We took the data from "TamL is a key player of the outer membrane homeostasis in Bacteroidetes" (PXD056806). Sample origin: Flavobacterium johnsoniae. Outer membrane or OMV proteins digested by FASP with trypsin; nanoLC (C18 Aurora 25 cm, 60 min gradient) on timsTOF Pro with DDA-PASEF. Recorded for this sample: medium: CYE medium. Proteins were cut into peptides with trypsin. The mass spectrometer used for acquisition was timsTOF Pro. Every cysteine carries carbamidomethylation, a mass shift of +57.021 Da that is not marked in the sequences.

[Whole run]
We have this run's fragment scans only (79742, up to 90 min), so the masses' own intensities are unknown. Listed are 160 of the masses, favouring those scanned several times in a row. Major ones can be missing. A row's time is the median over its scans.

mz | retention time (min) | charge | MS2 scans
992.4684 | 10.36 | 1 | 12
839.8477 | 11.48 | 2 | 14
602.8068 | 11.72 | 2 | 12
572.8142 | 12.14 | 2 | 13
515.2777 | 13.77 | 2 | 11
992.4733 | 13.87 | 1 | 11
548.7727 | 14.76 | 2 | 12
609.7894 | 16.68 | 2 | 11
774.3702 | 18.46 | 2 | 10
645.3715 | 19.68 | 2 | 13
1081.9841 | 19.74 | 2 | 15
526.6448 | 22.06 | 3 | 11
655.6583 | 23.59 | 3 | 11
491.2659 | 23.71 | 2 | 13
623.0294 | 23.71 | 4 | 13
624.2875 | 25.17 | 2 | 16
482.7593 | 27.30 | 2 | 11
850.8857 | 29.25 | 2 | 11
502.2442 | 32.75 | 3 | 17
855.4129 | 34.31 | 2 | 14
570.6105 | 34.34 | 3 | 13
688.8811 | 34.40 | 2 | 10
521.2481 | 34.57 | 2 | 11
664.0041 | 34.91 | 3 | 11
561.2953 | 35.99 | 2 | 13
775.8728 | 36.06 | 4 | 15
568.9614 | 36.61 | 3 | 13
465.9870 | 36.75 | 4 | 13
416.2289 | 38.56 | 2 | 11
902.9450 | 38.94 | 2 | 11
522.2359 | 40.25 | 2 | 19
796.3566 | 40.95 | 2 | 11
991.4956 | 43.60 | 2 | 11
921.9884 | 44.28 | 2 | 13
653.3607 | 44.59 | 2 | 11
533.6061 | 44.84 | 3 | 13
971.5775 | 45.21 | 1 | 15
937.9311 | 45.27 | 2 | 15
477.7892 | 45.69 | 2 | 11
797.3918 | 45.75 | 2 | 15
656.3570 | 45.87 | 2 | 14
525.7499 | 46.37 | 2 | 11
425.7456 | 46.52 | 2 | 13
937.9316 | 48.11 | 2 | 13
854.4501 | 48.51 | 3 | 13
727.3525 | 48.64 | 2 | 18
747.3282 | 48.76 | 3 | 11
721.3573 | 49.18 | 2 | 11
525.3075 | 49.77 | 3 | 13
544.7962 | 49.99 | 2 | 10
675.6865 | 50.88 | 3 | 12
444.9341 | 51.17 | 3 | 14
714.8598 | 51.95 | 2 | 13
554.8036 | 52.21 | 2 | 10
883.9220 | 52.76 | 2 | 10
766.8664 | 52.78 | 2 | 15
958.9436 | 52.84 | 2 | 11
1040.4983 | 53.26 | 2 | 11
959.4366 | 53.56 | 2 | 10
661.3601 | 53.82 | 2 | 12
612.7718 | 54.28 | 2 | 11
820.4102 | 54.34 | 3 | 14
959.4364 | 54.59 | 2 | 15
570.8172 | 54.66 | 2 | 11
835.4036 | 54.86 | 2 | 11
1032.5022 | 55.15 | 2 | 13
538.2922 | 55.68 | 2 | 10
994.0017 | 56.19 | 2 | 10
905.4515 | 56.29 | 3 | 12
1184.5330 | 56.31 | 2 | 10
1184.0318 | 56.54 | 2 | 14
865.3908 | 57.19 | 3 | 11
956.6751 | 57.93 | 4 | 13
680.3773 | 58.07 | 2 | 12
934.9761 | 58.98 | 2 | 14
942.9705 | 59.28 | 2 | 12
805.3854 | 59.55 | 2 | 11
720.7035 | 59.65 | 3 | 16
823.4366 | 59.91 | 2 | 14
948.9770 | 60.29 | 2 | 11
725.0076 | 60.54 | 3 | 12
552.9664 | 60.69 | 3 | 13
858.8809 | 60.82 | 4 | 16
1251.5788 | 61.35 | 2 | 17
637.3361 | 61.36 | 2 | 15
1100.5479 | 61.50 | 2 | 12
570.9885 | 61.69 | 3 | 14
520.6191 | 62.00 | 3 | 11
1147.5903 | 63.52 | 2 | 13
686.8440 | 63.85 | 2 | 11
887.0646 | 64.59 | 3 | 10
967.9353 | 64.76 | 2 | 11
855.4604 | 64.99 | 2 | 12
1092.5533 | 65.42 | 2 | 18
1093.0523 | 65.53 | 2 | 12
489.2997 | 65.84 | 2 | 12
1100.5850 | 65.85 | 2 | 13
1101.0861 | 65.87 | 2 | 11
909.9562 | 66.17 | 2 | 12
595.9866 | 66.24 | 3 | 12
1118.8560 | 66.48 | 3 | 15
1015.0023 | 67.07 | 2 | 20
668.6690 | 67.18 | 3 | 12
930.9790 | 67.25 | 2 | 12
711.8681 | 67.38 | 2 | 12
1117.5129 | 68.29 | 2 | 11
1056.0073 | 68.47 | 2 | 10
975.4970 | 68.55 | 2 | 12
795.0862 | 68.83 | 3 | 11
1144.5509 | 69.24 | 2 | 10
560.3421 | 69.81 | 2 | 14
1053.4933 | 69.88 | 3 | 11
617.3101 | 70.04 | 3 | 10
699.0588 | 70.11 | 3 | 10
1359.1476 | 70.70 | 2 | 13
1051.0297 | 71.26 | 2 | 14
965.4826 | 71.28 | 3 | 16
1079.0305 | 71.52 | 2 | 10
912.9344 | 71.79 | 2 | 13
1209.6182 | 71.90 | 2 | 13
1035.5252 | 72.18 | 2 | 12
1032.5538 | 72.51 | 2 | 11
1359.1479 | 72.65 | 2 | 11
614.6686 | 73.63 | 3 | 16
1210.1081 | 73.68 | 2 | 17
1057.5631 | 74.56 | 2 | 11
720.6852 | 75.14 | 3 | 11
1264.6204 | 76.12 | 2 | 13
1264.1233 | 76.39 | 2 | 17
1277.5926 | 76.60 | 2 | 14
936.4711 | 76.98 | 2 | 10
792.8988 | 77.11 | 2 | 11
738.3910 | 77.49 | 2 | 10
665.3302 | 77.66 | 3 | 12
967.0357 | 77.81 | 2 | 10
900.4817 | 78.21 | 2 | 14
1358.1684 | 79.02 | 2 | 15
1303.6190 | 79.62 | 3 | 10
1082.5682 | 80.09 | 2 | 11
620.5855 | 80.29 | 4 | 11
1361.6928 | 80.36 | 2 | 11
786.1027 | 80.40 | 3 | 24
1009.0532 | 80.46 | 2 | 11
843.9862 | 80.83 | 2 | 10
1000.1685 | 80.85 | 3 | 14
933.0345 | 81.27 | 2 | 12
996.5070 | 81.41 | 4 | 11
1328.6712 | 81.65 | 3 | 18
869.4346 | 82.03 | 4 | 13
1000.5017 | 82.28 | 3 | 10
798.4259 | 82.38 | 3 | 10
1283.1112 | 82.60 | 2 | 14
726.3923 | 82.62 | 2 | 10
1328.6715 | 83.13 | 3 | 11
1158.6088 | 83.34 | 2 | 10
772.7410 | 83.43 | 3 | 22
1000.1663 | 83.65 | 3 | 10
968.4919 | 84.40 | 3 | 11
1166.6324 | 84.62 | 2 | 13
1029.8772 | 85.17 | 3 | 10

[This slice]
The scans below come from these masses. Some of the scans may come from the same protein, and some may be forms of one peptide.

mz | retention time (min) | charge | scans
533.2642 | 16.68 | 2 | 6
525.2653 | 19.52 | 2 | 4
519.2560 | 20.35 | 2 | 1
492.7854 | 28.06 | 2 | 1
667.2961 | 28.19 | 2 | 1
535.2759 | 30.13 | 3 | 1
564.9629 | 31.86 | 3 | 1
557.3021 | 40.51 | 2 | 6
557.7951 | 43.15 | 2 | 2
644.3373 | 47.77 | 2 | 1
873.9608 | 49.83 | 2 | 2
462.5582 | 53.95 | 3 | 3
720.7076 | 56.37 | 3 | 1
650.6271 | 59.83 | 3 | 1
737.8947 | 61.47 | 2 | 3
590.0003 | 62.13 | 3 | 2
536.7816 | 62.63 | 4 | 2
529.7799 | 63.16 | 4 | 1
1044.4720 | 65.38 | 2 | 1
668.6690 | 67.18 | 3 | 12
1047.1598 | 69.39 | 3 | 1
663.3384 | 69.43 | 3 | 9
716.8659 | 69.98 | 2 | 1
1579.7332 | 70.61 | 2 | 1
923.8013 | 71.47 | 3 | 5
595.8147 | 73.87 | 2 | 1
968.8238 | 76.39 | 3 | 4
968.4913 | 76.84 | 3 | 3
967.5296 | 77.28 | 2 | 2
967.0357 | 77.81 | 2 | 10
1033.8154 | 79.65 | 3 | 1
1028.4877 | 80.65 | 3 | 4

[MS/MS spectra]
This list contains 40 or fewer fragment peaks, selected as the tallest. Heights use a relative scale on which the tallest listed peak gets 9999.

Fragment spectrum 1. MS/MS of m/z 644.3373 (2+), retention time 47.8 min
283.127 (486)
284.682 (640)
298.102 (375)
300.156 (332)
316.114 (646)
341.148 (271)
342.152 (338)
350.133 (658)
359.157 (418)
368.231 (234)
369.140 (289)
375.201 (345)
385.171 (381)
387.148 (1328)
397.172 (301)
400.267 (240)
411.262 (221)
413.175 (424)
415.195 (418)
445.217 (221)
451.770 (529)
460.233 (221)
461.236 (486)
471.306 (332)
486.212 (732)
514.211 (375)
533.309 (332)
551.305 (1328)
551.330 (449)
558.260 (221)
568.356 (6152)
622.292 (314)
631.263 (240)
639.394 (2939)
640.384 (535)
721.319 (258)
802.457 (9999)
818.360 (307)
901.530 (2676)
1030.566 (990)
Ranked matches: {"ADAEVYAPAKPR": "99%"}
Source protein: RagB/SusD domain protein (Fjoh_4815, A5FAF6)
Peak identities: int(DAE-H2O) = 298.102; int(AEV) = 300.156; int(DAE) = 316.114; a4 = 359.157; int(APAK) = 368.231; b4-H2O = 369.140; b4 = 387.148; y3 = 400.267; y4 = 471.306; b5 = 486.212; y10^2+ = 551.305; y5-NH3 = 551.330; y5 = 568.356; b6-H2O = 631.263; y6 = 639.394; y7 = 802.457; y8 = 901.530; y9 = 1030.566

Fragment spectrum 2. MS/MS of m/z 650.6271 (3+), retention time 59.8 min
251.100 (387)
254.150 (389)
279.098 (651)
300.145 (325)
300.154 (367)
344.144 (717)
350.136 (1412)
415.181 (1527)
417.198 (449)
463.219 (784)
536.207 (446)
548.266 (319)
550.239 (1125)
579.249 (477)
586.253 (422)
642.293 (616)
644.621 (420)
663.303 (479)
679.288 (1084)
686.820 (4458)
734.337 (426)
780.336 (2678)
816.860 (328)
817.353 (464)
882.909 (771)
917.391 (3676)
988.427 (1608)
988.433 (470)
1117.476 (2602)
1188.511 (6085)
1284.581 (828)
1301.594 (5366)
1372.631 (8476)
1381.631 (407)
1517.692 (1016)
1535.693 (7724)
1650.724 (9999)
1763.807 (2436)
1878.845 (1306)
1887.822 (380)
Ranked matches: no confident match

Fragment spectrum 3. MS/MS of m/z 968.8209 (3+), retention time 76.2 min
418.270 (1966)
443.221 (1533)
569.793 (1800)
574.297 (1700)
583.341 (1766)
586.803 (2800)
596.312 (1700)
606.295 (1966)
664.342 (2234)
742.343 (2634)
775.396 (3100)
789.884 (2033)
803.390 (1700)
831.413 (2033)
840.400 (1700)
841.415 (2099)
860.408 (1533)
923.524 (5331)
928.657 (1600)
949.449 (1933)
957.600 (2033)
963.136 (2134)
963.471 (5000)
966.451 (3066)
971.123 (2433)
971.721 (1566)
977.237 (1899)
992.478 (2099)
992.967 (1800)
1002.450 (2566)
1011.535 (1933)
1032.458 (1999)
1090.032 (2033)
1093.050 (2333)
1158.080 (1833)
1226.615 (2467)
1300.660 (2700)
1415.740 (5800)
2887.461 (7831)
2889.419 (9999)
Ranked matches: {"YLTNVLMHSLQNYTNTSTIQ[+0.9840]YGLTK": "15%", "YLTNVLMHSLQNYTN[+0.9840]TSTIQYGLTK": "5%", "YLTNVIMHSLQNYTN[+0.9840]TSTIQYGLTK": "5%"}
Source protein: RagB/SusD domain protein (Fjoh_4815, A5FAF6), if the peptide is right
Peak identities, assuming the first: y4 = 418.270; b5-NH3 = 574.297; b10^2+ = 586.803; y12^2+ = 664.342; b14-NH3^2+ = 831.413; parent-NH3^3+ = 963.136; parent-NH3^3+ iso1 = 963.471; y9 = 1011.535; y11 = 1226.615; b11 = 1300.660

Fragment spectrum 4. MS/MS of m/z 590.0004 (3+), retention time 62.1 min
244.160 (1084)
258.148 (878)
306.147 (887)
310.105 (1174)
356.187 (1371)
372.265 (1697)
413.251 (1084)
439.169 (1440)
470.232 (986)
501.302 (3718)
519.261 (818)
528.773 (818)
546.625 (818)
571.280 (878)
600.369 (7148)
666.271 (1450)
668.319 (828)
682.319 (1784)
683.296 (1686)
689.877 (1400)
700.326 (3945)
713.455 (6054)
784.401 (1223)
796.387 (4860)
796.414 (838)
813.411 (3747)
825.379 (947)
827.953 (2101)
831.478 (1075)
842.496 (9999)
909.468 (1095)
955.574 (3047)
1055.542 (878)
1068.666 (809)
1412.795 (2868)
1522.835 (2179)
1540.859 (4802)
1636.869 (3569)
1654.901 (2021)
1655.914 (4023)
Ranked matches: {"LNQNTEIIELVEKPK": "99%"}
Source protein: Nucleotidyl transferase (Fjoh_1064, A5FL23)
Peak identities: b3 = 356.187; y3 = 372.265; b4 = 470.232; y4 = 501.302; b5 = 571.280; y5 = 600.369; b6-H2O = 682.319; b6-NH3 = 683.296; b6 = 700.326; y6 = 713.455; b7-NH3 = 796.387; b7 = 813.411; y14^2+ = 827.953; y7 = 842.496; b8-NH3 = 909.468; y8 = 955.574; b9 = 1055.542; y9 = 1068.666; y12 = 1412.795; y13-H2O = 1522.835; y13 = 1540.859; y14-H2O = 1636.869; y14 = 1654.901

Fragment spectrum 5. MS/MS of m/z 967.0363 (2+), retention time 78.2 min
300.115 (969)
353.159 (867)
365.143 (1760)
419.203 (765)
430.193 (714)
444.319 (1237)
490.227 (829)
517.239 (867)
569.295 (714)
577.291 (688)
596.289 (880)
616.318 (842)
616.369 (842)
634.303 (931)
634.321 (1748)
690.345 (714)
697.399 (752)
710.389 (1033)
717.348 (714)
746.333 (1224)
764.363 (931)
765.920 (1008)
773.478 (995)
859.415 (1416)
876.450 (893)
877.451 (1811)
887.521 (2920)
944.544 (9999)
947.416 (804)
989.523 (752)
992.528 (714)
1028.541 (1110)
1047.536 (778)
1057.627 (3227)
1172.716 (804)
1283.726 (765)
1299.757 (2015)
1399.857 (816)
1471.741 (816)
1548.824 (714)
Ranked matches: {"GLYNSVELLGNTEVILAK": "90%"}
Source protein: RagB/SusD domain protein (Fjoh_4815, A5FAF6)
Peak identities: int(NSVE) = 430.193; y4 = 444.319; b5-H2O = 517.239; b6 = 634.321; b7-NH3 = 746.333; y7 = 773.478; b8-NH3 = 859.415; b8 = 876.450; y8 = 887.521; y9 = 944.544; b9 = 989.523; b10-H2O = 1028.541; y10 = 1057.627; y12 = 1299.757; b14-H2O = 1471.741

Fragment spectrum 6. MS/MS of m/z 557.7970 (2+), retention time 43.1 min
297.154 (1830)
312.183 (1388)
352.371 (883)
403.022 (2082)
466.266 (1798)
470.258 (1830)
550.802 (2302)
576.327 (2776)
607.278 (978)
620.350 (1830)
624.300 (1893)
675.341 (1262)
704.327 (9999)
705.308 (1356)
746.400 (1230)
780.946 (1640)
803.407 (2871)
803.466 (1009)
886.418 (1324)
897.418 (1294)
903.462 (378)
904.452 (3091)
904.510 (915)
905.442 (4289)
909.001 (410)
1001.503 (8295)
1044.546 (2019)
Ranked matches: {"IPTVPMAQ[+0.9840]EK": "90%"}
Source protein: RagB/SusD domain protein (Fjoh_4815, A5FAF6)
Peak identities: y5 = 607.278; y6 = 704.327; y7 = 803.407; y8 = 904.452; y9 = 1001.503

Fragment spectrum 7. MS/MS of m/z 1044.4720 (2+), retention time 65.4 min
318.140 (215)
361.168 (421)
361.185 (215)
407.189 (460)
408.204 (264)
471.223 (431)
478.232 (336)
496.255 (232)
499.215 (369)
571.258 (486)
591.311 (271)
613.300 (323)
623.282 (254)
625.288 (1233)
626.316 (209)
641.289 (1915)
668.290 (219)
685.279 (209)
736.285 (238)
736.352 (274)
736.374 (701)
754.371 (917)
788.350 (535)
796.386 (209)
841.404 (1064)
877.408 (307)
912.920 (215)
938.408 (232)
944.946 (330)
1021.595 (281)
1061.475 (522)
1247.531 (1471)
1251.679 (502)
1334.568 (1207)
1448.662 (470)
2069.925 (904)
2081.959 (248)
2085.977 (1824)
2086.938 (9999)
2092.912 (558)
Ranked matches: {"YTAYAALSN[+0.9840]ACLYEGTYR": "90%"}
Source protein: RagB/SusD domain protein (Fjoh_4815, A5FAF6)
Peak identities: b3-H2O = 318.140; int(TAYA) = 407.189; a4 = 471.223; y4-H2O = 478.232; y4 = 496.255; b4 = 499.215; b6-H2O = 623.282; y5 = 625.288; b6 = 641.289; b7-H2O = 736.374; b7 = 754.371; y6 = 788.350; b8 = 841.404; b9-H2O = 938.408; y8 = 1061.475; y10 = 1247.531; y11 = 1334.568

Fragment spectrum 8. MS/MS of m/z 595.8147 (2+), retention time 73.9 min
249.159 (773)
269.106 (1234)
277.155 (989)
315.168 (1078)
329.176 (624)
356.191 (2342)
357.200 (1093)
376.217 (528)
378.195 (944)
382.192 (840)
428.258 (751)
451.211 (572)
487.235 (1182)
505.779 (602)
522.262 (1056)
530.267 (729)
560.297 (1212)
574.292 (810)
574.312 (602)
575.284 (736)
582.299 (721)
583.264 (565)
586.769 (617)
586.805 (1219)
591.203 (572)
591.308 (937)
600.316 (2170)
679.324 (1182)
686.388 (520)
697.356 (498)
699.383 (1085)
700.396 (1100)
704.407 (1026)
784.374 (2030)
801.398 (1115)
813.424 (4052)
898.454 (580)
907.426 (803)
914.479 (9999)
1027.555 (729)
Ranked matches: {"YLTNVLMHSL": "50%", "YLTNVIMHSL": "50%"}
Mass alone cannot separate the I and L versions.
Source protein: RagB/SusD domain protein (Fjoh_4815, A5FAF6)
Peak identities, assuming the first: a2 = 249.159; int(MH) = 269.106; b2 = 277.155; int(TNV) = 315.168; y3 = 356.191; b3 = 378.195; int(LMH) = 382.192; y4 = 487.235; y9-NH3^2+ = 505.779; b9^2+ = 530.267; b5-NH3 = 574.292; y5-H2O = 582.299; parent-H2O^2+ = 586.805; b5 = 591.308; y5 = 600.316; b6-H2O = 686.388; y6 = 699.383; b6 = 704.407; y7 = 813.424; y8 = 914.479; y9 = 1027.555

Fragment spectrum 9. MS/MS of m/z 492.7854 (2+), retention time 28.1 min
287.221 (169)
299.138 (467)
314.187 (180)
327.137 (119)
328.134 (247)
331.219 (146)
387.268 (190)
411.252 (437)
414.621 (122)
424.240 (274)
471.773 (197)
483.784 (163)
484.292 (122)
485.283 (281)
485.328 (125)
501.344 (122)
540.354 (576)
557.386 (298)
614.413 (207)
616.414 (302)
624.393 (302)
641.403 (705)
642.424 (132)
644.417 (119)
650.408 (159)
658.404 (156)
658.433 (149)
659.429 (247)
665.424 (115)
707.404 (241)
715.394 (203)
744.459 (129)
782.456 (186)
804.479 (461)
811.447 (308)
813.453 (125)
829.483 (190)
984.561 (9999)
Ranked matches: {"YYTLIRR": "99%"}
Source protein: RagB/SusD domain protein (Fjoh_4815, A5FAF6)
Peak identities: a2 = 299.138; b2 = 327.137; y2 = 331.219; y6^2+ = 411.252; y4-NH3 = 540.354; y4 = 557.386; y5-NH3 = 641.403; y5 = 658.433; parent = 984.561

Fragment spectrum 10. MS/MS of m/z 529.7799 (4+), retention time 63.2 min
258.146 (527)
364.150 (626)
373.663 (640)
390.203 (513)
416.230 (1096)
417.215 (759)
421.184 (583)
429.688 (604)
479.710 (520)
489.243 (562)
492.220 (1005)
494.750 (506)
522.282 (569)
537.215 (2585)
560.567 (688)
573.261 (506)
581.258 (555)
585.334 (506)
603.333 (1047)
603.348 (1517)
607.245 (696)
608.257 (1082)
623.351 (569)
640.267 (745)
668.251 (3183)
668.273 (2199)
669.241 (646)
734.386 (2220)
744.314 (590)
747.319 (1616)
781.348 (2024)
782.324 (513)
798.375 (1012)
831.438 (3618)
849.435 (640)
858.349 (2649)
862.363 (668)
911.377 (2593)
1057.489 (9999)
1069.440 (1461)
Ranked matches: {"CNLMLDKIPTVPMAQEKK": "90%"}
Source protein: RagB/SusD domain protein (Fjoh_4815, A5FAF6)
Peak identities: y4-NH3^2+ = 258.146; y7^2+ = 416.230; b8^2+ = 494.750; y5-H2O = 585.334; y5 = 603.348; y6 = 734.386; b6 = 747.319; y7 = 831.438

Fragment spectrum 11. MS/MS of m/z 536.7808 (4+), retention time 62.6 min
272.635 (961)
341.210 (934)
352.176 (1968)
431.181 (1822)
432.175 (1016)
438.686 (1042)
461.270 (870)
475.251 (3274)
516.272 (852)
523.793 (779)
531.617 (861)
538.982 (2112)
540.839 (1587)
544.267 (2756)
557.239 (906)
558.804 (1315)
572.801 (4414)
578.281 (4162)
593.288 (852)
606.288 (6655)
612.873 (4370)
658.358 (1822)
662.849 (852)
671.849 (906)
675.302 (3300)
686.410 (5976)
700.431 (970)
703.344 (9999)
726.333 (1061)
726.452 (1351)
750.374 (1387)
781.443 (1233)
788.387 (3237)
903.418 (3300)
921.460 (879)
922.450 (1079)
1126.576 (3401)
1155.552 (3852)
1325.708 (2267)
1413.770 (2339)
Ranked matches: {"RCNLMLDKIPTVPMAQEK": "99%"}
Source protein: RagB/SusD domain protein (Fjoh_4815, A5FAF6)
Peak identities: b4^2+ = 272.635; y6^2+ = 352.176; b3 = 431.181; y4 = 475.251; a4 = 516.272; b4 = 544.267; int(PMAQE) = 557.239; b9^2+ = 572.801; y5 = 606.288; b11-H2O^2+ = 662.849; b11^2+ = 671.849; b5 = 675.302; y6 = 703.344; b6 = 788.387; b7 = 903.418; b9-H2O = 1126.576

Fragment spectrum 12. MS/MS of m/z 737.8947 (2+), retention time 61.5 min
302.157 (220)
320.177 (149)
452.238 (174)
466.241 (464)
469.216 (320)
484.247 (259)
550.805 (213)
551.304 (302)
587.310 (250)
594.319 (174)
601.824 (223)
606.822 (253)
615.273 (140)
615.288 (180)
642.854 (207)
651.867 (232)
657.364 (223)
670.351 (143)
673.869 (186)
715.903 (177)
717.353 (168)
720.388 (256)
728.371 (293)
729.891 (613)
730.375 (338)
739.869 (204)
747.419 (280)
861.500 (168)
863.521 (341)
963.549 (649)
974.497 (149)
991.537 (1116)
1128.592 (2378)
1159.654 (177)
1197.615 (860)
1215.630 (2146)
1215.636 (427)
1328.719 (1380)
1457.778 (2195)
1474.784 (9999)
Ranked matches: {"RYLTNVLMHSLQ": "50%", "RYLTNVIMHSLQ": "50%"}
Mass alone cannot separate the I and L versions.
Source protein: RagB/SusD domain protein (Fjoh_4815, A5FAF6)
Peak identities, assuming the first: b2-H2O = 302.157; b2 = 320.177; y4-H2O = 466.241; y4 = 484.247; y5 = 615.288; y6 = 728.371; b6-NH3 = 730.375; b6 = 747.419; b8-NH3 = 974.497; b8 = 991.537; b9 = 1128.592; b10-H2O = 1197.615; b10 = 1215.630; b11 = 1328.719; parent = 1474.784

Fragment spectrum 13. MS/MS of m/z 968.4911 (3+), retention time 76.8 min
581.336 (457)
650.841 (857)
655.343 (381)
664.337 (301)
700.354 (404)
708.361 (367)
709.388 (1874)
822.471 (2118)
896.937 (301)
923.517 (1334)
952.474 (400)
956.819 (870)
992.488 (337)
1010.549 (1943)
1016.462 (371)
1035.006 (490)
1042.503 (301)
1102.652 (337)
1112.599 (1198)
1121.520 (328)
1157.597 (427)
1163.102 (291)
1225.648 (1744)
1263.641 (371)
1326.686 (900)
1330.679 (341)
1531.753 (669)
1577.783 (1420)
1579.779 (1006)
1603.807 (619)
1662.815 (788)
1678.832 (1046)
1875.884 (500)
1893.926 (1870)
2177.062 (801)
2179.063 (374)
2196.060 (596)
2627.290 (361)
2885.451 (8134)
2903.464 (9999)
Ranked matches: {"YLTNVLMHSLQNYTNTSTIQYGLTK": "50%", "YLTNVIMHSLQNYTNTSTIQYGLTK": "50%"}
Mass alone cannot separate the I and L versions.
Source protein: RagB/SusD domain protein (Fjoh_4815, A5FAF6)
Peak identities, assuming the first: y5 = 581.336; b11^2+ = 650.841; y12-NH3^2+ = 655.343; y6 = 709.388; y7 = 822.471; b15^2+ = 896.937; y8 = 923.517; y9 = 1010.549; y18^2+ = 1035.006; b9-NH3 = 1042.503; y11 = 1225.648; y22^2+ = 1263.641; y12 = 1326.686; b13 = 1577.783; y14 = 1603.807; b14 = 1678.832; b16-H2O = 1875.884; b16 = 1893.926; b19-H2O = 2177.062; y23 = 2627.290; parent = 2903.464

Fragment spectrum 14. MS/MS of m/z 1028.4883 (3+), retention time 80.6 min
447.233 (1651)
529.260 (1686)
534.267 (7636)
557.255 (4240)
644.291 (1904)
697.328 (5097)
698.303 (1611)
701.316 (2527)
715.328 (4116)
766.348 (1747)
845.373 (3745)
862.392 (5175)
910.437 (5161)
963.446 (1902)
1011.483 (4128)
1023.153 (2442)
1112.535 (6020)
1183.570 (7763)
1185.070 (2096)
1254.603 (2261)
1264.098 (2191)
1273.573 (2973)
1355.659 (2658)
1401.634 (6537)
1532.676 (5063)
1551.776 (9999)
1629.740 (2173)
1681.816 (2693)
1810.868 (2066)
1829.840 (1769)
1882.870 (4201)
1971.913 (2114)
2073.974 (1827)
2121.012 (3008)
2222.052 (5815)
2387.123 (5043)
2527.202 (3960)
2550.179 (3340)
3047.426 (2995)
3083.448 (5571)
Ranked matches: {"VDDNLSAFTFYQMPVTAATTNVYSWNK": "99%"}
Source protein: RagB/SusD domain protein (Fjoh_4815, A5FAF6)
Peak identities: y3 = 447.233; a5 = 529.260; y4 = 534.267; b5 = 557.255; b6 = 644.291; y5 = 697.328; b7-NH3 = 698.303; b7 = 715.328; b8-NH3 = 845.373; b8 = 862.392; y7 = 910.437; b9 = 963.446; y8 = 1011.483; y9 = 1112.535; y10 = 1183.570; y20^2+ = 1185.070; y11 = 1254.603; y22^2+ = 1264.098; b11 = 1273.573; y12 = 1355.659; b12 = 1401.634; b13 = 1532.676; y14 = 1551.776; b14 = 1629.740; y16 = 1810.868; b16 = 1829.840; b17-H2O = 1882.870; b18 = 1971.913; y18 = 2121.012; y19 = 2222.052; b22 = 2387.123; y22 = 2527.202; b23 = 2550.179; parent = 3083.448

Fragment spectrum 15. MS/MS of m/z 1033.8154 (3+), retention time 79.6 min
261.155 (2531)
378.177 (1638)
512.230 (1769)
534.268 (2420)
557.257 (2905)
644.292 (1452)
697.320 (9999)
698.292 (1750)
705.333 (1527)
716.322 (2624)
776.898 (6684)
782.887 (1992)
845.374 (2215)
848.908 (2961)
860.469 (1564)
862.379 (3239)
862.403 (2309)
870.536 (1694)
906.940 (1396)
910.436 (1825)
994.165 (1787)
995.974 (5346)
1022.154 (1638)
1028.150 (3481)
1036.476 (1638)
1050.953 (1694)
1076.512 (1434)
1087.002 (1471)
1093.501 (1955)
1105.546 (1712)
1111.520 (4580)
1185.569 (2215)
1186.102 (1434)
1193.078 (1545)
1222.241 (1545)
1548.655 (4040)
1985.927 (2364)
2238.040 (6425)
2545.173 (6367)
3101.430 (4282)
Relative to scan 14, this peptide measures about 15.98 Da heavier. Recurring here: scan 14's b5, b6, b8, y4, y5 and y7. Moved by the same mass, divided by the ion's charge: that scan's b13 to 1548.655, y19 to 2238.040, y20^2+ to 1193.078.
Ranked matches: {"VDDNLSAFTFYQM[+15.9949]PVTAATTNVYSWNK": "90%"}
Source protein: RagB/SusD domain protein (Fjoh_4815, A5FAF6)
Peak identities: y2 = 261.155; y4 = 534.268; b5 = 557.257; b6 = 644.292; y5 = 697.320; b7-NH3 = 698.292; b8-NH3 = 845.374; b8 = 862.403; y7 = 910.436; parent-NH3^3+ = 1028.150; b10-NH3 = 1093.501; y20^2+ = 1193.078; b13 = 1548.655; y19 = 2238.040

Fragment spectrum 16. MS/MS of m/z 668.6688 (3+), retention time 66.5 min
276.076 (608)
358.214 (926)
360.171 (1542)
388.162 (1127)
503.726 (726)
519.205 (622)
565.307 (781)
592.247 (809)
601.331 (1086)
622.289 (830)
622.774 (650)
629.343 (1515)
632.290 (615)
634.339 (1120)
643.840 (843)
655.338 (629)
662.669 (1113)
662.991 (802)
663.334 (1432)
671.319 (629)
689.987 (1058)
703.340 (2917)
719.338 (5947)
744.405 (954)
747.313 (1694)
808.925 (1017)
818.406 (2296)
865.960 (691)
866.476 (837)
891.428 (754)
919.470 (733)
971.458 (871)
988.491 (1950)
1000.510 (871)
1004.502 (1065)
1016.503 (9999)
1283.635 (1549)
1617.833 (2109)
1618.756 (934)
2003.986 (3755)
Compared with scan 10, the neutral mass is about 112.11 Da lighter. Shared peaks include scan 10's b6. Moved by the same mass, divided by the ion's charge: scan 10's y6 to 622.289 (y5 here), y7 to 719.338 (y6 here), y7^2+ to 360.171 (y6^2+ here).
Ranked matches: {"CNLMLDKIPTVPM[+15.9949]AQEK": "99%"}
Source protein: RagB/SusD domain protein (Fjoh_4815, A5FAF6)
Peak identities: int(LML) = 358.214; y6^2+ = 360.171; b3 = 388.162; b4 = 519.205; y10^2+ = 565.307; y5 = 622.289; y11^2+ = 629.343; b5 = 632.290; b11-H2O^2+ = 634.339; y6-CH4SO = 655.338; parent-H2O^3+ = 662.669; parent-NH3^3+ = 662.991; y6 = 719.338; b6 = 747.313; y14^2+ = 808.925; y7 = 818.406; y8 = 919.470; b8-NH3 = 971.458; b8 = 988.491; y9 = 1016.503; parent = 2003.986

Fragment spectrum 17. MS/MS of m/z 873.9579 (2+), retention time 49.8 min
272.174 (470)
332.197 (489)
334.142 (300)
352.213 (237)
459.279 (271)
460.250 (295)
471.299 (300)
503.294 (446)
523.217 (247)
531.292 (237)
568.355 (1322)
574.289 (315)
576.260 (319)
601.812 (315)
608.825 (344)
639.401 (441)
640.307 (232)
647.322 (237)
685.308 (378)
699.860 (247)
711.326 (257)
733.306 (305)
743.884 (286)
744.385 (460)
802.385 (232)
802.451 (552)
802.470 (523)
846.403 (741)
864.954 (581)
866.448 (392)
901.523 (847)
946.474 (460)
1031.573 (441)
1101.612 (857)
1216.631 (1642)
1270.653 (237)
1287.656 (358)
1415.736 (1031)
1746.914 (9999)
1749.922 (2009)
Relative to scan 1, this peptide measures about 459.24 Da heavier. The peaks in common include that scan's y4, y5, y6, y7 and y8. Moved by the same mass: scan 1's b4 to 846.403 (b8 here).
Ranked matches: {"FLAQADAEVYAPAKPR": "99%"}
Source protein: RagB/SusD domain protein (Fjoh_4815, A5FAF6)
Peak identities: y2 = 272.174; b3 = 332.197; b4 = 460.250; y4 = 471.299; a5 = 503.294; b5 = 531.292; y5 = 568.355; y11^2+ = 608.825; y6 = 639.401; y13-NH3^2+ = 699.860; y14^2+ = 743.884; y14^2+ iso1 = 744.385; y7 = 802.451; b8 = 846.403; parent-H2O^2+ = 864.954; y8 = 901.523; y10 = 1101.612; y11 = 1216.631; y12-NH3 = 1270.653; y12 = 1287.656; y13 = 1415.736; parent = 1746.914

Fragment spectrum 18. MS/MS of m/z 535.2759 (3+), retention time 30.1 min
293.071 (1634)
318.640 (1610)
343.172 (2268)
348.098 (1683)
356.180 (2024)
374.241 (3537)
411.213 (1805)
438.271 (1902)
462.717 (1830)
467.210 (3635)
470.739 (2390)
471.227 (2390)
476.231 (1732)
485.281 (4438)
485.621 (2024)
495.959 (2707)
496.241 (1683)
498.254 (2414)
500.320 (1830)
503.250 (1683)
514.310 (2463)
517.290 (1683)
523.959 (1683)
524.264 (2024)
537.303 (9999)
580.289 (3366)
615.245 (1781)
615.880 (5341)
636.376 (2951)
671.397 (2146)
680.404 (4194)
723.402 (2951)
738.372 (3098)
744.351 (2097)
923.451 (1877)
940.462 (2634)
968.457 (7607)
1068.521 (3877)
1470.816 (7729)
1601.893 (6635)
Ranked matches: {"KYHLGQD[-18.0106]GSVYLNK": "30%"}
Source protein: RagB/SusD domain protein (Fjoh_4815, A5FAF6), if the peptide is right
Peak identities: y3 = 374.241; b3-H2O = 411.213; y9^2+ = 503.250; y4 = 537.303; y5 = 636.376; y6 = 723.402; y13^2+ = 738.372; a9 = 940.462; b9 = 968.457

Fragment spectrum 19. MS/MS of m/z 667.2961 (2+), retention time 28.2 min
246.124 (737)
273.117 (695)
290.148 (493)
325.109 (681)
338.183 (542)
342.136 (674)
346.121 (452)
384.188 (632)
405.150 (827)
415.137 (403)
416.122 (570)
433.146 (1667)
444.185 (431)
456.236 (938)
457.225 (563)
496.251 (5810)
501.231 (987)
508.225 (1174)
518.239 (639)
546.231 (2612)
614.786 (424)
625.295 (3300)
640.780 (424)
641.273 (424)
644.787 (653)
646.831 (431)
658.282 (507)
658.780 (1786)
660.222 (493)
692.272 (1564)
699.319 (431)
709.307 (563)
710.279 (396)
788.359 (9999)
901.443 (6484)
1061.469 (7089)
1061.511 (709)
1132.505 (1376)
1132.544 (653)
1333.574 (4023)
Compared with scan 7, the neutral mass is about 754.35 Da lighter. Recurring here: that scan's y4, y5, y6 and y8.
Ranked matches: {"SNACLYEGTYR": "99%"}
Source protein: RagB/SusD domain protein (Fjoh_4815, A5FAF6)
Peak identities: b3 = 273.117; y2 = 338.183; b4-H2O = 415.137; b4-NH3 = 416.122; b4 = 433.146; y4 = 496.251; int(ACLY) = 508.225; a5 = 518.239; b5 = 546.231; y10-H2O^2+ = 614.786; y5 = 625.295; parent-H2O^2+ = 658.282; parent-NH3^2+ = 658.780; b6-NH3 = 692.272; b6 = 709.307; y6 = 788.359; y7 = 901.443; y8 = 1061.469; y9 = 1132.505; parent = 1333.574

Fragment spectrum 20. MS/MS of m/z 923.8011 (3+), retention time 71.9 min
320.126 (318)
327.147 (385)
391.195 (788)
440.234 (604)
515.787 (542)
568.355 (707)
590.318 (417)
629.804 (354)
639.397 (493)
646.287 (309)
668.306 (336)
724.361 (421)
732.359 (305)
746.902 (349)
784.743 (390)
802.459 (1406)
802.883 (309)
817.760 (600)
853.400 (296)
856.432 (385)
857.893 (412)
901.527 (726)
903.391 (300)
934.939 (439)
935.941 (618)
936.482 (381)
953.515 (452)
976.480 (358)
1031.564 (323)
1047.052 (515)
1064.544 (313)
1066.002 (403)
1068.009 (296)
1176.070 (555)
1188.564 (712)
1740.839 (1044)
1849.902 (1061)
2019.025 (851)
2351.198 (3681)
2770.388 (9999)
Compared with scan 17, this peptide measures about 1022.48 Da heavier. Recurring here: that scan's y5, y6, y7 and y8.
Ranked matches: {"FGDVPYTDKFLAQADAEVYAPAKPR": "90%"}
Source protein: RagB/SusD domain protein (Fjoh_4815, A5FAF6)
Peak identities: b3 = 320.126; int(DKF) = 391.195; y9^2+ = 515.787; y5 = 568.355; y6 = 639.397; y7 = 802.459; y8 = 901.527; b17^2+ = 934.939; b19^2+ = 1066.002; y21 = 2351.198

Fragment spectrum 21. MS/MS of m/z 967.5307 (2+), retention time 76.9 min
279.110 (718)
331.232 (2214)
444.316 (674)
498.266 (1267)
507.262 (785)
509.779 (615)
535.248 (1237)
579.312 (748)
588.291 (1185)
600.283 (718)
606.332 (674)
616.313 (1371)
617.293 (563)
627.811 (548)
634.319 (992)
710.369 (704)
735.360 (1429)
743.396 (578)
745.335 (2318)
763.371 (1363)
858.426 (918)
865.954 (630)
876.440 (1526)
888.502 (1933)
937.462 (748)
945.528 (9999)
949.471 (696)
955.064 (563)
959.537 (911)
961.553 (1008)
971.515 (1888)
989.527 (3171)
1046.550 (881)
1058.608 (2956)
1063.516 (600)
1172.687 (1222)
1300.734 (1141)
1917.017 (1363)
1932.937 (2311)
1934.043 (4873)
Against scan 5, the neutral mass is about 0.99 Da heavier. Recurring here: scan 5's b6, b8, b9 and y4. Shifted by that mass: scan 5's y8 to 888.502, y9 to 945.528, y10 to 1058.608, y12 to 1300.734.
Ranked matches: {"GLYNSVELLGN[+0.9840]TEVILAK": "80%"}
Source protein: RagB/SusD domain protein (Fjoh_4815, A5FAF6), if the peptide is right
Peak identities: y3 = 331.232; y4 = 444.316; b5 = 535.248; b6-H2O = 616.313; b6-NH3 = 617.293; b6 = 634.319; b7 = 763.371; b8-H2O = 858.426; b8 = 876.440; y8 = 888.502; y9 = 945.528; b9-H2O = 971.515; b9 = 989.527; b10 = 1046.550; y10 = 1058.608; y12 = 1300.734; parent = 1934.043

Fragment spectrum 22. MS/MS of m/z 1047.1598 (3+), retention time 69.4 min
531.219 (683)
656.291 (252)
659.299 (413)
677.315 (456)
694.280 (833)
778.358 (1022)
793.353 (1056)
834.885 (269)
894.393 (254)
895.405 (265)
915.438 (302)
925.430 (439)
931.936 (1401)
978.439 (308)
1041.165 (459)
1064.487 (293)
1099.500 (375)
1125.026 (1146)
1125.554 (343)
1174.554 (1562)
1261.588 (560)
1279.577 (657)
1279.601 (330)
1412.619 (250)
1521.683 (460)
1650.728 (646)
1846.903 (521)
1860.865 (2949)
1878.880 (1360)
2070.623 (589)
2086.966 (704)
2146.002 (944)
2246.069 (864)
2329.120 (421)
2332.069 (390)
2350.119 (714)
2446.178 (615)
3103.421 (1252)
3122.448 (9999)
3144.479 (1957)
Ranked matches: {"WAADSYVTT[-18.0106]NGLPIQQTGNSQFTGDDTAAK": "30%"}
Source protein: RagB/SusD domain protein (Fjoh_4815, A5FAF6), if the peptide is right
Peak identities: b5 = 531.219; y13^2+ = 656.291; y7-H2O = 659.299; y7 = 677.315; b6 = 694.280; y8 = 778.358; b7 = 793.353; y16^2+ = 834.885; b8 = 894.393; y9 = 925.430; parent-H2O^3+ = 1041.165; b12 = 1261.588; y14 = 1412.619; y16-H2O = 1650.728; y18-H2O = 1860.865; y18 = 1878.880; b20 = 2086.966; y21-NH3 = 2146.002; y22 = 2246.069; y23-H2O = 2329.120; y24 = 2446.178

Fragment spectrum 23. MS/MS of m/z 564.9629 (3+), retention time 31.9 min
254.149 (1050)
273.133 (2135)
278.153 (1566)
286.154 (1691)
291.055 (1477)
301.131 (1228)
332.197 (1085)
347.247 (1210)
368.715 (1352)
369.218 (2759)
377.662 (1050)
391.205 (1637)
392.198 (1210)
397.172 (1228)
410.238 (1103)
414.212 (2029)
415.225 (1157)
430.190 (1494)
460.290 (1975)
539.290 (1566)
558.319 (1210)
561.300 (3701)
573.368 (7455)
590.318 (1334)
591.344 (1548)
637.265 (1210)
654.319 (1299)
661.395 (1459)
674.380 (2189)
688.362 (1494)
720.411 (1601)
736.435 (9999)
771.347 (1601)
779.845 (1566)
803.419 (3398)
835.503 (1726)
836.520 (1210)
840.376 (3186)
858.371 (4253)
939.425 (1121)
Ranked matches: {"YHLGQDGSVYLNKAK": "99%"}
Source protein: RagB/SusD domain protein (Fjoh_4815, A5FAF6)
Peak identities: a2 = 273.133; b2 = 301.131; y6^2+ = 368.715; b7-NH3^2+ = 377.662; b3 = 414.212; y4 = 460.290; y10-NH3^2+ = 539.290; y5 = 573.368; y13-NH3^2+ = 688.362; y6 = 736.435; b7 = 771.347; y7 = 835.503; b8-H2O = 840.376; b8 = 858.371; b9-H2O = 939.425

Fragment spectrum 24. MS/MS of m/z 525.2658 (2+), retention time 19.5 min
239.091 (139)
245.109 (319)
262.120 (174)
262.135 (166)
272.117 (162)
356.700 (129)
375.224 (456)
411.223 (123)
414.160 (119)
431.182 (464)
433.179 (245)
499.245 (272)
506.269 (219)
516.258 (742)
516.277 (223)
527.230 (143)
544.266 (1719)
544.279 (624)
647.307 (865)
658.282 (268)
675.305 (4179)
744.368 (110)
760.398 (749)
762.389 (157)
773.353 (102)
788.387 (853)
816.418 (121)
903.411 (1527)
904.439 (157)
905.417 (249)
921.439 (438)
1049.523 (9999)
Relative to scan 11, the neutral mass is about 1094.58 Da lighter. Shared peaks include that scan's b3, b4, b5, b6 and b7.
Ranked matches: {"RCNLMLDK": "99%"}
Source protein: RagB/SusD domain protein (Fjoh_4815, A5FAF6)
Peak identities: y2-NH3 = 245.109; y2 = 262.135; y3 = 375.224; b3-NH3 = 414.160; b3 = 431.182; y4 = 506.269; parent-H2O^2+ = 516.258; b4-NH3 = 527.230; b4 = 544.266; a5 = 647.307; b5-NH3 = 658.282; b5 = 675.305; a6 = 760.398; b6 = 788.387; b7 = 903.411; parent = 1049.523

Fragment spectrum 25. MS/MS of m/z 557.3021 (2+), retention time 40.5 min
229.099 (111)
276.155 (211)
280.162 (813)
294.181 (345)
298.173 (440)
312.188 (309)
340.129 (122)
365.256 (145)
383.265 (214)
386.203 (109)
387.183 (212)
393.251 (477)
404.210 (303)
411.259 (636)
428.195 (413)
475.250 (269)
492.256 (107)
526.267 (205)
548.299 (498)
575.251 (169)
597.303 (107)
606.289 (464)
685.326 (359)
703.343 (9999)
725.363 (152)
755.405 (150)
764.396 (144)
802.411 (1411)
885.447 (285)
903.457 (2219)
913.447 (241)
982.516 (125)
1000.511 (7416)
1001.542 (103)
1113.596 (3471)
Against scan 6, the neutral mass is about 0.99 Da lighter. Moved by the same mass: scan 6's y5 to 606.289, y6 to 703.343, y7 to 802.411, y8 to 903.457, y9 to 1000.511.
Ranked matches: {"IPTVPMAQEK": "99%"}
Source protein: RagB/SusD domain protein (Fjoh_4815, A5FAF6)
Peak identities: int(PM) = 229.099; y2 = 276.155; int(PTV-H2O) = 280.162; b3-H2O = 294.181; int(PTV) = 298.173; b3 = 312.188; a4 = 383.265; y3-H2O = 386.203; y3-NH3 = 387.183; b4-H2O = 393.251; y3 = 404.210; b4 = 411.259; int(PMAQ) = 428.195; y4 = 475.250; int(PTVPM) = 526.267; parent-H2O^2+ = 548.299; int(PTVPMA) = 597.303; y5 = 606.289; y6-H2O = 685.326; y6 = 703.343; y7 = 802.411; y8-H2O = 885.447; y8 = 903.457; y9 = 1000.511; parent = 1113.596

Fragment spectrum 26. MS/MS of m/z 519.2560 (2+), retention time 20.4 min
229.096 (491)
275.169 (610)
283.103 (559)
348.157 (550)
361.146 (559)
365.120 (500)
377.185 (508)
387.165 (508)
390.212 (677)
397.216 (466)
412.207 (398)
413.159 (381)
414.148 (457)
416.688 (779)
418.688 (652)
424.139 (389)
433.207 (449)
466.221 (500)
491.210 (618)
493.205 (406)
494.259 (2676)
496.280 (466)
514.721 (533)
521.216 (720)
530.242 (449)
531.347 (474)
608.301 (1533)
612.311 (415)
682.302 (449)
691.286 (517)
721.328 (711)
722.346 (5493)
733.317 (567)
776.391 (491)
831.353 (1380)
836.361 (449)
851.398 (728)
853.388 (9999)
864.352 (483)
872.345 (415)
Ranked matches: {"AIMNNPSYK": "99%"}
Source protein: RagB/SusD domain protein (Fjoh_4815, A5FAF6)
Peak identities: int(PSY) = 348.157; b4-H2O = 412.207; y7-NH3^2+ = 418.688; y4 = 494.259; y5 = 608.301; y6 = 722.346; y7-NH3 = 836.361; y7 = 853.388

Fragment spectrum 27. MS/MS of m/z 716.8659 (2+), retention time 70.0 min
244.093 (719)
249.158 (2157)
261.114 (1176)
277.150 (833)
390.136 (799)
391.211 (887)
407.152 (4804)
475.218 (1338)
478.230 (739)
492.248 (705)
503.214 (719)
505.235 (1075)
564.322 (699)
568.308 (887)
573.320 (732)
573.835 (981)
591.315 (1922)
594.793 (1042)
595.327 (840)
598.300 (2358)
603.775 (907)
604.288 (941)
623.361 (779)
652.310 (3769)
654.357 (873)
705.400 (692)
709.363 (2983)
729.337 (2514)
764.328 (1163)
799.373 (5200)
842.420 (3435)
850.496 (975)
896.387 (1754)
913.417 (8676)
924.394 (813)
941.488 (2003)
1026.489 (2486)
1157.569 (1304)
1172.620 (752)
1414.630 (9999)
Ranked matches: {"YLTNVLMHSLQN": "50%", "YLTNVIMHSLQN": "50%"}
Mass alone cannot separate the I and L versions.
Source protein: RagB/SusD domain protein (Fjoh_4815, A5FAF6)
Peak identities, assuming the first: y2-NH3 = 244.093; a2 = 249.158; y2 = 261.114; b2 = 277.150; b4-NH3 = 475.218; b4 = 492.248; b5 = 591.315; y5 = 598.300; y6 = 729.337; y7 = 842.420; y8 = 941.488; b10 = 1172.620

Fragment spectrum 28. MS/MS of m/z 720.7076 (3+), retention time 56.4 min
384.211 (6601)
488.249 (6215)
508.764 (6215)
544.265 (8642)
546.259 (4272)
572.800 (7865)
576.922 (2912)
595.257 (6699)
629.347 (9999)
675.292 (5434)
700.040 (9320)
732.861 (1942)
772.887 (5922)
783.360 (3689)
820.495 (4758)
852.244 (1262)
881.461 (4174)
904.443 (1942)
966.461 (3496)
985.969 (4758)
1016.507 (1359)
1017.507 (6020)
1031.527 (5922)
Ranked matches: {"RCNLMLDKIPTVPM[+15.9949]AQEK": "60%"}
Source protein: RagB/SusD domain protein (Fjoh_4815, A5FAF6), if the peptide is right
Peak identities: y9^2+ = 508.764; b4 = 544.265; b9^2+ = 572.800; y11^2+ = 629.347; y9 = 1016.507; b8 = 1031.527

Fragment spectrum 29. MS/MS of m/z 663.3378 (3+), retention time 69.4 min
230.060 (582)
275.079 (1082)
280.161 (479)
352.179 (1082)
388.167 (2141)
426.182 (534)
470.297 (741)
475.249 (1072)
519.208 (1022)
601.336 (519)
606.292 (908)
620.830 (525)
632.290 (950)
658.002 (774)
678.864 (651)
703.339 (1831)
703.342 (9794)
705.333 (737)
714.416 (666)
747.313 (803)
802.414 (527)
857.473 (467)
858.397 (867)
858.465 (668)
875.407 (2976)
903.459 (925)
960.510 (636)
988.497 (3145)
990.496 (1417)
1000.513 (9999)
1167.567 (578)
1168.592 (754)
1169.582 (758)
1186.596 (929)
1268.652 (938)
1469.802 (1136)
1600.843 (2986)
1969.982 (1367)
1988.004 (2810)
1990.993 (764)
Against scan 16, this peptide measures about 15.99 Da lighter. The peaks in common include that scan's b3, b4, b5, b6 and b8. Shifted by that mass, divided by the ion's charge: that scan's y5 to 606.292, y6 to 703.342, y6^2+ to 352.179, y7 to 802.414, y8 to 903.459.
Ranked matches: {"CNLMLDKIPTVPMAQEK": "99%"}
Source protein: RagB/SusD domain protein (Fjoh_4815, A5FAF6)
Peak identities: b2 = 275.079; y6^2+ = 352.179; b3 = 388.167; int(LDKI) = 470.297; y4 = 475.249; b4 = 519.208; y5 = 606.292; b5 = 632.290; y12^2+ = 678.864; y6 = 703.342; b6 = 747.313; y7 = 802.414; y15^2+ = 857.473; b7 = 875.407; y8 = 903.459; b8 = 988.497; y9 = 1000.513; b10-H2O = 1168.592; b10-NH3 = 1169.582; b10 = 1186.596; b11-NH3 = 1268.652; y13 = 1469.802; y14 = 1600.843; parent = 1988.004

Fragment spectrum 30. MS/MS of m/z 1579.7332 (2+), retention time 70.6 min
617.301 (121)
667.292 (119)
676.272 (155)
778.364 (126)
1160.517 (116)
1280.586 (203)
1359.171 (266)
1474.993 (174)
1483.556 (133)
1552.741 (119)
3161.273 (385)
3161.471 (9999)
Ranked matches: {"WAADSYVTTN[+0.9840]GLPIQQTGNSQFTGDDTAAK": "50%"}
Source protein: RagB/SusD domain protein (Fjoh_4815, A5FAF6), if the peptide is right
Peak identities: b6-H2O = 676.272; y8 = 778.364; b12 = 1280.586

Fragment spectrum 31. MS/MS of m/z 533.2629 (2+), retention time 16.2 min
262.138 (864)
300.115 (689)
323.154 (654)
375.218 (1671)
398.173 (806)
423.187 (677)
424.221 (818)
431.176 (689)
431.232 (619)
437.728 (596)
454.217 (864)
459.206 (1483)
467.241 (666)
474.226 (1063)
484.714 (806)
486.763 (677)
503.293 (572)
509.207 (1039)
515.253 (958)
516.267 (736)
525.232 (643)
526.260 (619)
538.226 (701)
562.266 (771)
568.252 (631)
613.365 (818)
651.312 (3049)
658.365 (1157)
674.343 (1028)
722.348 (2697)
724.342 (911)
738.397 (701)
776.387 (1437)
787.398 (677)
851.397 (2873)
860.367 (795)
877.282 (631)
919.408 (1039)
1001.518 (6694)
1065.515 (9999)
Compared with scan 24, the neutral mass is about 15.99 Da heavier. The peaks in common include scan 24's b3, y2 and y3. Moved by the same mass: that scan's b7 to 919.408.
Ranked matches: {"RCNLM[+15.9949]LDK": "90%"}
Source protein: RagB/SusD domain protein (Fjoh_4815, A5FAF6)
Peak identities: y2 = 262.138; b2-NH3 = 300.115; y3 = 375.218; b3 = 431.176; b4-H2O = 526.260; b7 = 919.408; parent = 1065.515
Probably mixed in: NTEAIM[+15.9949]TDR (2+), giving y4 = 538.226; y5 = 651.312; y6 = 722.348; y7 = 851.397

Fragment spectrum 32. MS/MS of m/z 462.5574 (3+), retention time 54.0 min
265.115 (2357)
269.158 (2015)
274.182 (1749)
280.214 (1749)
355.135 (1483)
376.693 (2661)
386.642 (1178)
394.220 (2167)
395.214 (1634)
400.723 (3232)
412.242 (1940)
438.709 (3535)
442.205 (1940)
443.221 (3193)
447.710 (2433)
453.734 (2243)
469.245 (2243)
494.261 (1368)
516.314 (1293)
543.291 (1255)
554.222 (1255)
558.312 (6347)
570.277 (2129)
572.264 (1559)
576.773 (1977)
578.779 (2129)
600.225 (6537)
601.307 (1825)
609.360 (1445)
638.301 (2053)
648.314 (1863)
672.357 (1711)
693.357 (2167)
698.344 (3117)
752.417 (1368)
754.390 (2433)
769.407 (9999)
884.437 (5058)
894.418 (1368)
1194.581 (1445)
Ranked matches: {"WSDLDPNFHVR": "99%"}
Source protein: Thioesterase (BKM63_14085, A0A1J7CPR0)
Peak identities: y2 = 274.182; y6-NH3^2+ = 376.693; y3-NH3 = 394.220; y4 = 558.312; y5 = 672.357; y6 = 769.407; y7 = 884.437

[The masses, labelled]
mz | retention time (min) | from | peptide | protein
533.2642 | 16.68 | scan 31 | RCNLM[+15.9949]LDK | RagB/SusD domain protein (A5FAF6)
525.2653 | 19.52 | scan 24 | RCNLMLDK | RagB/SusD domain protein (A5FAF6)
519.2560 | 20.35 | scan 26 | AIMNNPSYK | RagB/SusD domain protein (A5FAF6)
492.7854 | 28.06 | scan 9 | YYTLIRR | RagB/SusD domain protein (A5FAF6)
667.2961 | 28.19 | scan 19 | SNACLYEGTYR | RagB/SusD domain protein (A5FAF6)
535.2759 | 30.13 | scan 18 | KYHLGQD[-18.0106]GSVYLNK (only a guess) | RagB/SusD domain protein (A5FAF6), if the peptide is right
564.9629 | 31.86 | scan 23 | YHLGQDGSVYLNKAK | RagB/SusD domain protein (A5FAF6)
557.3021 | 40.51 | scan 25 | IPTVPMAQEK | RagB/SusD domain protein (A5FAF6)
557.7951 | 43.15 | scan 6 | IPTVPMAQ[+0.9840]EK | RagB/SusD domain protein (A5FAF6)
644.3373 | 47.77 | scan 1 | ADAEVYAPAKPR | RagB/SusD domain protein (A5FAF6)
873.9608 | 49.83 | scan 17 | FLAQADAEVYAPAKPR | RagB/SusD domain protein (A5FAF6)
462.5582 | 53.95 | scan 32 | WSDLDPNFHVR | Thioesterase (A0A1J7CPR0)
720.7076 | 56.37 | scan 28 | RCNLMLDKIPTVPM[+15.9949]AQEK (uncertain) | RagB/SusD domain protein (A5FAF6), if the peptide is right
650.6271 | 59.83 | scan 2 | not assigned | -
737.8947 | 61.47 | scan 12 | RYLTNVLMHSLQ (I or L uncertain) | RagB/SusD domain protein (A5FAF6)
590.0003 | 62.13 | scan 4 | LNQNTEIIELVEKPK | Nucleotidyl transferase (A5FL23)
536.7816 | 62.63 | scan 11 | RCNLMLDKIPTVPMAQEK | RagB/SusD domain protein (A5FAF6)
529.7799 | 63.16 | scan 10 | CNLMLDKIPTVPMAQEKK | RagB/SusD domain protein (A5FAF6)
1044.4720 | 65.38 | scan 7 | YTAYAALSN[+0.9840]ACLYEGTYR | RagB/SusD domain protein (A5FAF6)
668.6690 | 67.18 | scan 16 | CNLMLDKIPTVPM[+15.9949]AQEK | RagB/SusD domain protein (A5FAF6)
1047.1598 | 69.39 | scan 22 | WAADSYVTT[-18.0106]NGLPIQQTGNSQFTGDDTAAK (only a guess) | RagB/SusD domain protein (A5FAF6), if the peptide is right
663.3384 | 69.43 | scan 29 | CNLMLDKIPTVPMAQEK | RagB/SusD domain protein (A5FAF6)
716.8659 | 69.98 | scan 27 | YLTNVLMHSLQN (I or L uncertain) | RagB/SusD domain protein (A5FAF6)
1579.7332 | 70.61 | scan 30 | WAADSYVTTN[+0.9840]GLPIQQTGNSQFTGDDTAAK (uncertain) | RagB/SusD domain protein (A5FAF6), if the peptide is right
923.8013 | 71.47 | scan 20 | FGDVPYTDKFLAQADAEVYAPAKPR | RagB/SusD domain protein (A5FAF6)
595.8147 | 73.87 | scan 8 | YLTNVLMHSL (I or L uncertain) | RagB/SusD domain protein (A5FAF6)
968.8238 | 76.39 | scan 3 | YLTNVLMHSLQNYTNTSTIQ[+0.9840]YGLTK (only a guess) | RagB/SusD domain protein (A5FAF6), if the peptide is right
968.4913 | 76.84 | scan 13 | YLTNVLMHSLQNYTNTSTIQYGLTK (I or L uncertain) | RagB/SusD domain protein (A5FAF6)
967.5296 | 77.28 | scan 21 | GLYNSVELLGN[+0.9840]TEVILAK (uncertain) | RagB/SusD domain protein (A5FAF6), if the peptide is right
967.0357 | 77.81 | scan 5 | GLYNSVELLGNTEVILAK | RagB/SusD domain protein (A5FAF6)
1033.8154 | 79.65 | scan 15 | VDDNLSAFTFYQM[+15.9949]PVTAATTNVYSWNK | RagB/SusD domain protein (A5FAF6)
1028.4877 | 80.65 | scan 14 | VDDNLSAFTFYQMPVTAATTNVYSWNK | RagB/SusD domain protein (A5FAF6)

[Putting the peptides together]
- Scans 1, 5, 6, 7, 8, 9, 10, 11, 12, 13, 14, 15, 16, 17, 19, 20, 23, 24, 25, 26, 27, 29 and 31: 19 peptides of RagB/SusD domain protein (Fjoh_4815, A5FAF6). These scans cover residues 84-135, 157-181, 212-229, 231-245, 250-258 and 265-308 of its 577 residues. Scans 3, 18, 21, 22, 28 and 30 may belong here too.